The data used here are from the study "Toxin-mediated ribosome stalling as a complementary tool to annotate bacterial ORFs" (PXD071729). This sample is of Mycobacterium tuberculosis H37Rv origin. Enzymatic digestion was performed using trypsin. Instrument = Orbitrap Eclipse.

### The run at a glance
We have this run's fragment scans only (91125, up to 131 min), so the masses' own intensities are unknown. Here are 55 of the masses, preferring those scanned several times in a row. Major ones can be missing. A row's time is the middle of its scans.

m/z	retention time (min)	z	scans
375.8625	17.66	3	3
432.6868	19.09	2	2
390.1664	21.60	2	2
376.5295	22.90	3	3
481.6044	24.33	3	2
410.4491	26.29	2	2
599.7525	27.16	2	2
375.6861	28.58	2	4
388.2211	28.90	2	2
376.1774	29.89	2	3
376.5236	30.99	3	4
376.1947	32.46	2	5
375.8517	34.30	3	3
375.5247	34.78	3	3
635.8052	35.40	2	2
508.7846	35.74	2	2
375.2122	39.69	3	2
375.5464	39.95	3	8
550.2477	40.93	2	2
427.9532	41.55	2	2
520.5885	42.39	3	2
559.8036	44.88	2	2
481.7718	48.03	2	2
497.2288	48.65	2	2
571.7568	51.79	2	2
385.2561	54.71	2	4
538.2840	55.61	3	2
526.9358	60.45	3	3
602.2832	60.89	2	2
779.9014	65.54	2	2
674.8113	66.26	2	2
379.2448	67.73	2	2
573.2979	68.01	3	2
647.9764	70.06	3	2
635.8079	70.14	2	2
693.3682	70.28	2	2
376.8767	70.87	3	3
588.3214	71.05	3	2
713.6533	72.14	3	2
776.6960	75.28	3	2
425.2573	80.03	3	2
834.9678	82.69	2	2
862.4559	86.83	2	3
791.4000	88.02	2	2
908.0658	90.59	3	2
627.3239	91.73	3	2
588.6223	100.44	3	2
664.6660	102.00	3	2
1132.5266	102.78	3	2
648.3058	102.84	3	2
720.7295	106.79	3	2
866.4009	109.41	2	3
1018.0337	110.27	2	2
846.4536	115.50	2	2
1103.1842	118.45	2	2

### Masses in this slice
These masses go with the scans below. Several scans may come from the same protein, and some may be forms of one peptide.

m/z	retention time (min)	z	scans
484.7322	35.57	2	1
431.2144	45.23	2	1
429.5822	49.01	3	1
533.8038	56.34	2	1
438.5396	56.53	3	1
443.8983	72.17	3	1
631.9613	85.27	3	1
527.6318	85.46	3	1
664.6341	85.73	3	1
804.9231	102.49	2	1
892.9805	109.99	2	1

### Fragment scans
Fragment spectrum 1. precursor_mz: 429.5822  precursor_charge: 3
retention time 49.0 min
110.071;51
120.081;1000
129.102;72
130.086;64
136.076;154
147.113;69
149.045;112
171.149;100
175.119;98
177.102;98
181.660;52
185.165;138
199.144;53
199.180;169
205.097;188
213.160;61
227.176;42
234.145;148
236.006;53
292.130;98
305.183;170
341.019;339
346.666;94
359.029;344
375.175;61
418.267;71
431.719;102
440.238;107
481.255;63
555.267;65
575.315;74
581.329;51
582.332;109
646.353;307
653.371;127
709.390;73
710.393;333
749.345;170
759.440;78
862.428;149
Interpreted peaks: 110.07 -> immonium H, 175.12 -> y1, 199.18 -> a2, 227.18 -> b2, 346.67 -> y5^2, 375.18 -> y6^2, 431.72 -> y7^2, 440.24 -> y3, 481.26 -> y8^2, 555.27 -> y4, 749.35 -> y6, 862.43 -> y7
Proposed sequence: LIVVLGHDHQR, confident, 99%
Source protein: Bifunctional protein GlmU (glmU, P9WMN3)
Likely also present: FGAYIASK (2+), giving 147.11 -> y1, 205.10 -> b2, 234.15 -> y2, 305.18 -> y3, 418.27 -> y4, 581.33 -> y5, 709.39 -> y7

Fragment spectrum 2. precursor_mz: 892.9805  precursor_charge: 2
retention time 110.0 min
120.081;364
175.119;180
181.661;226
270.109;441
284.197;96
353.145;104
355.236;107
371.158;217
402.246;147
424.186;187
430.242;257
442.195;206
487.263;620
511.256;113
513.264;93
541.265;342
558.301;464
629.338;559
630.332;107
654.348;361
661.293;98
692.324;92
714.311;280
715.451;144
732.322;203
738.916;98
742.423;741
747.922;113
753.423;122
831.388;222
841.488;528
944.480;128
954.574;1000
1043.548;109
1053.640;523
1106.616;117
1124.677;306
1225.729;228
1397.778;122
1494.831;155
Interpreted peaks: 120.08 -> immonium F, 175.12 -> y1, 270.11 -> internal-PGD, 284.20 -> internal-AVL, 355.24 -> internal-VLAA, 371.16 -> internal-PGDT, 430.24 -> y4, 442.20 -> internal-PGDTA, 487.26 -> y5, 541.27 -> internal-PGDTAV, 558.30 -> y6, 629.34 -> y7, 714.31 -> b7-H2O, 732.32 -> b7, 738.92 -> y16-H2O^2, 742.42 -> y8, 747.92 -> y16^2, 831.39 -> b8, 841.49 -> y9, 944.48 -> b9, 954.57 -> y10, 1043.55 -> b10, 1053.64 -> y11, 1124.68 -> y12, 1225.73 -> y13, 1397.78 -> y15, 1494.83 -> y16
Proposed sequence: [Acetyl]-TFPGDTAVLVLAAGPGTR, confident, 99%
Source protein: Bifunctional protein GlmU (glmU, P9WMN3)

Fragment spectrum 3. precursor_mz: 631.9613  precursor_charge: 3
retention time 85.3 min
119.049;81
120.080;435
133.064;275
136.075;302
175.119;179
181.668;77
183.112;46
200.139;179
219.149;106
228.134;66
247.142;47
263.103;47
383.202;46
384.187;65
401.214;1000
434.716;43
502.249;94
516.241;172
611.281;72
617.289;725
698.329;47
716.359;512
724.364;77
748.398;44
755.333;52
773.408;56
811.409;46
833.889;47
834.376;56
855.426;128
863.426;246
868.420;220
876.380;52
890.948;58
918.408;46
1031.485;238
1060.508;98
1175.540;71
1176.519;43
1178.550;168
Interpreted peaks: 120.08 -> immonium F, 175.12 -> y1, 200.14 -> a2, 228.13 -> b2, 773.41 -> y7, 833.89 -> y16^2, 834.38 -> b8, 1060.51 -> y10, 1175.54 -> y11
Proposed sequence: NLSADFADTGEGGFHLSR, probable, 90%
Source protein: Phthiocerol dimycocerosate exporter MmpL7 (mmpL7, P9WJU7)
Likely also present: FDKGYISGYFVTDPER (3+), giving 263.10 -> b2, 401.21 -> y3, 516.24 -> y4, 611.28 -> b5, 617.29 -> y5, 716.36 -> y6, 724.36 -> b6, 863.43 -> y7, 868.42 -> b8, 1031.49 -> b9, 1178.55 -> b10

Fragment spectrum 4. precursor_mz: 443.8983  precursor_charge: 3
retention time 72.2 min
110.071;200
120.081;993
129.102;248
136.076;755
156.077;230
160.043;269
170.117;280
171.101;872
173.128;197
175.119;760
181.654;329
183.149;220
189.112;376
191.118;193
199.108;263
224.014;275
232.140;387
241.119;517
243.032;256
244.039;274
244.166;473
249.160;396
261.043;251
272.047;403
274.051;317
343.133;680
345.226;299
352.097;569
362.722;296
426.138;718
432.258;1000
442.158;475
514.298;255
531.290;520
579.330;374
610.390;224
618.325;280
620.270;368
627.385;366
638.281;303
Interpreted peaks: 110.07 -> immonium H, 120.08 -> immonium F, 175.12 -> y1, 345.23 -> y3, 432.26 -> y4, 579.33 -> y5, 620.27 -> b5-H2O, 638.28 -> b5
Proposed sequence: ELHEELFSAVR, confident, 99%
Source protein: Nitroreductase domain-containing protein (Rv2337c, P95233)

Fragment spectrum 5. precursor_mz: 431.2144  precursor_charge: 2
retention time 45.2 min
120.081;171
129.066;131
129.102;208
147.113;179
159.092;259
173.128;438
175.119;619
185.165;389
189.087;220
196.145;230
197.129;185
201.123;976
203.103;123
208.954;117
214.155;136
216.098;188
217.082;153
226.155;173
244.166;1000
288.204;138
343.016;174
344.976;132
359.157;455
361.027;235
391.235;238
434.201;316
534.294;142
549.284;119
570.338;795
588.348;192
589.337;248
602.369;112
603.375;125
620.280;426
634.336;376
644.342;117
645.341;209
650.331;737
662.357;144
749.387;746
Interpreted peaks: 159.09 -> immonium W, 175.12 -> y1, 214.16 -> a2, 434.20 -> y4, 620.28 -> y5
Proposed sequence: QLWSGDR, probable, 90%
Source protein: F420-dependent glucose-6-phosphate dehydrogenase (fgd1, P9WNE1)

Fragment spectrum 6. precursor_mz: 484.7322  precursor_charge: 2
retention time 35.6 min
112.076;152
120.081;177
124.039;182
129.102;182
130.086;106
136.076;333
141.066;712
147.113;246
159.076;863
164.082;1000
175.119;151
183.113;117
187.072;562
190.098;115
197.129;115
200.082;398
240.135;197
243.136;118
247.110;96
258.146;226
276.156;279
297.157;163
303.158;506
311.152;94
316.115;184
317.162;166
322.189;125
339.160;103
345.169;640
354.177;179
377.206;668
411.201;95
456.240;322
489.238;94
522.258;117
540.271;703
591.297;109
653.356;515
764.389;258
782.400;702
Interpreted peaks: 129.10 -> y1-H2O, 130.09 -> y1-NH3, 136.08 -> immonium Y, 147.11 -> y1, 159.08 -> a2, 187.07 -> b2, 243.14 -> internal-EL, 258.15 -> y2-H2O, 276.16 -> y2, 316.12 -> b3, 377.21 -> y3, 522.26 -> y4-H2O, 540.27 -> y4, 653.36 -> y5, 764.39 -> y6-H2O, 782.40 -> y6
Proposed sequence: GEELYTEK, confident, 99%
Source protein: F420-dependent glucose-6-phosphate dehydrogenase (fgd1, P9WNE1)

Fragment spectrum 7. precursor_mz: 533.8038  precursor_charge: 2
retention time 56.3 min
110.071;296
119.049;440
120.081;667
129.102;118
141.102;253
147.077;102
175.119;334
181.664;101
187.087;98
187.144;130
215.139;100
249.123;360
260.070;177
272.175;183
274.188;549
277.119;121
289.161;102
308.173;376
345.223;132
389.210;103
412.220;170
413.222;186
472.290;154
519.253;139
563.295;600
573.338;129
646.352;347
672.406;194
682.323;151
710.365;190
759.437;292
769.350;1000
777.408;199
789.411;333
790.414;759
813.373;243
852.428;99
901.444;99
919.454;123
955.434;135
Interpreted peaks: 110.07 -> immonium H, 175.12 -> y1, 274.19 -> y2, 308.17 -> b3, 646.35 -> y6, 759.44 -> y7
Proposed sequence: LGHLGISDVR, confident, 99%
Source protein: Phosphoribosylformylglycinamidine synthase subunit PurS (purS, I6Y8S6)

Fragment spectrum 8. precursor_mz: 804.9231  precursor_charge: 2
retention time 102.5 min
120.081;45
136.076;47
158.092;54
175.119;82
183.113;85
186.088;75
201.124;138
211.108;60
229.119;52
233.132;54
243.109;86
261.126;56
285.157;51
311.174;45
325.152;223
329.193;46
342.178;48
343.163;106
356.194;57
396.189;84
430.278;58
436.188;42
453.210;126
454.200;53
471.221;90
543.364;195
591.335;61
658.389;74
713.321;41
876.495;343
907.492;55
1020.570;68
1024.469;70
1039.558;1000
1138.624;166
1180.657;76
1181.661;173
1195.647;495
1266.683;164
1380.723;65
Interpreted peaks: 120.08 -> immonium F, 136.08 -> immonium Y, 158.09 -> y1-NH3, 175.12 -> y1, 186.09 -> internal-NA, 201.12 -> a2, 211.11 -> b2-H2O, 229.12 -> b2, 243.11 -> internal-NAG, 285.16 -> internal-VNA, 325.15 -> b3-H2O, 342.18 -> internal-VNAG, 343.16 -> b3, 396.19 -> b4-H2O, 430.28 -> y4, 453.21 -> b5-H2O, 454.20 -> b5-NH3, 471.22 -> b5, 543.36 -> y5, 658.39 -> y6, 876.50 -> y8, 1039.56 -> y9, 1138.62 -> y10, 1195.65 -> y11, 1266.68 -> y12, 1380.72 -> y13
Proposed sequence: EVNAGVYAFDIAALR, confident, 99%
Source protein: Bifunctional protein GlmU (glmU, P9WMN3)

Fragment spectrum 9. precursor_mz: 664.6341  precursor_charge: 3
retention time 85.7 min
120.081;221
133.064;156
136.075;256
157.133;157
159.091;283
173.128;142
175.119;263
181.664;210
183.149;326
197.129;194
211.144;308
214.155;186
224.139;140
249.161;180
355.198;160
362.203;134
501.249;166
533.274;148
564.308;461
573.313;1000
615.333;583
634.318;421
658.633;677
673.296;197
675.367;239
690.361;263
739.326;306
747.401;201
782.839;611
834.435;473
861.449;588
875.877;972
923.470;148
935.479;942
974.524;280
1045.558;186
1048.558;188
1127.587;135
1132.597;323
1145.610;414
Interpreted peaks: 120.08 -> immonium F, 136.08 -> immonium Y, 159.09 -> immonium W, 175.12 -> y1, 214.16 -> a2, 224.14 -> b2-H2O, 501.25 -> y3, 658.63 -> parent-H2O^3, 673.30 -> y5, 739.33 -> y12^2, 782.84 -> y13^2, 875.88 -> y14^2
Proposed sequence: QLWSGDRVDFDGDYYR, probable, 90%
Source protein: F420-dependent glucose-6-phosphate dehydrogenase (fgd1, P9WNE1)

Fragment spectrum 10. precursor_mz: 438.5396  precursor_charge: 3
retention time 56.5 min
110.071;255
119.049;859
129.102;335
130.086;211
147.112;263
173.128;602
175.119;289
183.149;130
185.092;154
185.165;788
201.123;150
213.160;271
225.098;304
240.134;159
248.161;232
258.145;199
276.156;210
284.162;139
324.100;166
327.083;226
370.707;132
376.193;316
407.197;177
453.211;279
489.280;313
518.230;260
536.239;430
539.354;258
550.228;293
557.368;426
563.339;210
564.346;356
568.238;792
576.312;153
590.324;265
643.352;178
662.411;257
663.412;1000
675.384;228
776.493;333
Interpreted peaks: 110.07 -> immonium H, 129.10 -> y1-H2O, 130.09 -> y1-NH3, 147.11 -> y1, 225.10 -> b2, 258.15 -> y2-H2O, 276.16 -> y2, 407.20 -> y3, 453.21 -> b4, 518.23 -> y4-H2O, 536.24 -> y4, 550.23 -> b5-H2O, 568.24 -> b5
Proposed sequence: HSIDDPIEMEK, confident, 99%
Source protein: F420-dependent glucose-6-phosphate dehydrogenase (fgd1, P9WNE1)

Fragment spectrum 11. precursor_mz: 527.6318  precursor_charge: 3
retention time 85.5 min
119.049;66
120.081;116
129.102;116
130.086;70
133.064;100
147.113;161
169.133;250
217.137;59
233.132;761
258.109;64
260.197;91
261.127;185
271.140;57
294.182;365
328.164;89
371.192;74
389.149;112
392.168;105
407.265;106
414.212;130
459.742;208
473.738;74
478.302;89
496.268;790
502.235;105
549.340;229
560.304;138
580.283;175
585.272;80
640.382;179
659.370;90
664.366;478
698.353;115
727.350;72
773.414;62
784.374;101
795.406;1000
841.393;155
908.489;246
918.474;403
Interpreted peaks: 129.10 -> y1-H2O, 130.09 -> y1-NH3, 147.11 -> y1, 260.20 -> y2, 414.21 -> b3, 560.30 -> y5, 640.38 -> b5, 659.37 -> y6, 773.41 -> y7
Proposed sequence: YIHLIPANVNADIK, probable, 90%
Source protein: Mce-family protein Mce1A (mce1A, Q79FZ9)
Likely also present: M[Oxidation]LMDAAIFK (2+), giving 261.13 -> b2, 294.18 -> y2, 392.17 -> b3, 407.27 -> y3, 478.30 -> y4, 549.34 -> y5, 664.37 -> y6, 795.41 -> y7, 908.49 -> y8

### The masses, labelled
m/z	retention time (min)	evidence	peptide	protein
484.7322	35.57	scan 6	GEELYTEK	fgd1
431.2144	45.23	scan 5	QLWSGDR	fgd1
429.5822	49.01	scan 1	LIVVLGHDHQR	glmU
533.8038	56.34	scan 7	LGHLGISDVR	purS
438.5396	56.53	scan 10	HSIDDPIEMEK	fgd1
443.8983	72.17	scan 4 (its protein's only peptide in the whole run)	ELHEELFSAVR	Nitroreductase domain-containing protein (P95233) (rests on one peptide)
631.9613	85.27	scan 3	NLSADFADTGEGGFHLSR	mmpL7
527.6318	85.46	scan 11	YIHLIPANVNADIK	mce1A
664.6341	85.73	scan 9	QLWSGDRVDFDGDYYR	fgd1
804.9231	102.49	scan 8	EVNAGVYAFDIAALR	glmU
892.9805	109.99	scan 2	[Acetyl]-TFPGDTAVLVLAAGPGTR	glmU

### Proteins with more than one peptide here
- Scans 1, 2 and 8: 3 peptides of Bifunctional protein GlmU (glmU, P9WMN3). These scans cover residues 2-19, 52-62 and 179-193 of its 495 residues.
- Scans 5, 6, 9 and 10: 4 peptides of F420-dependent glucose-6-phosphate dehydrogenase (fgd1, P9WNE1). These scans cover residues 141-156, 199-206 and 260-270 of its 336 residues.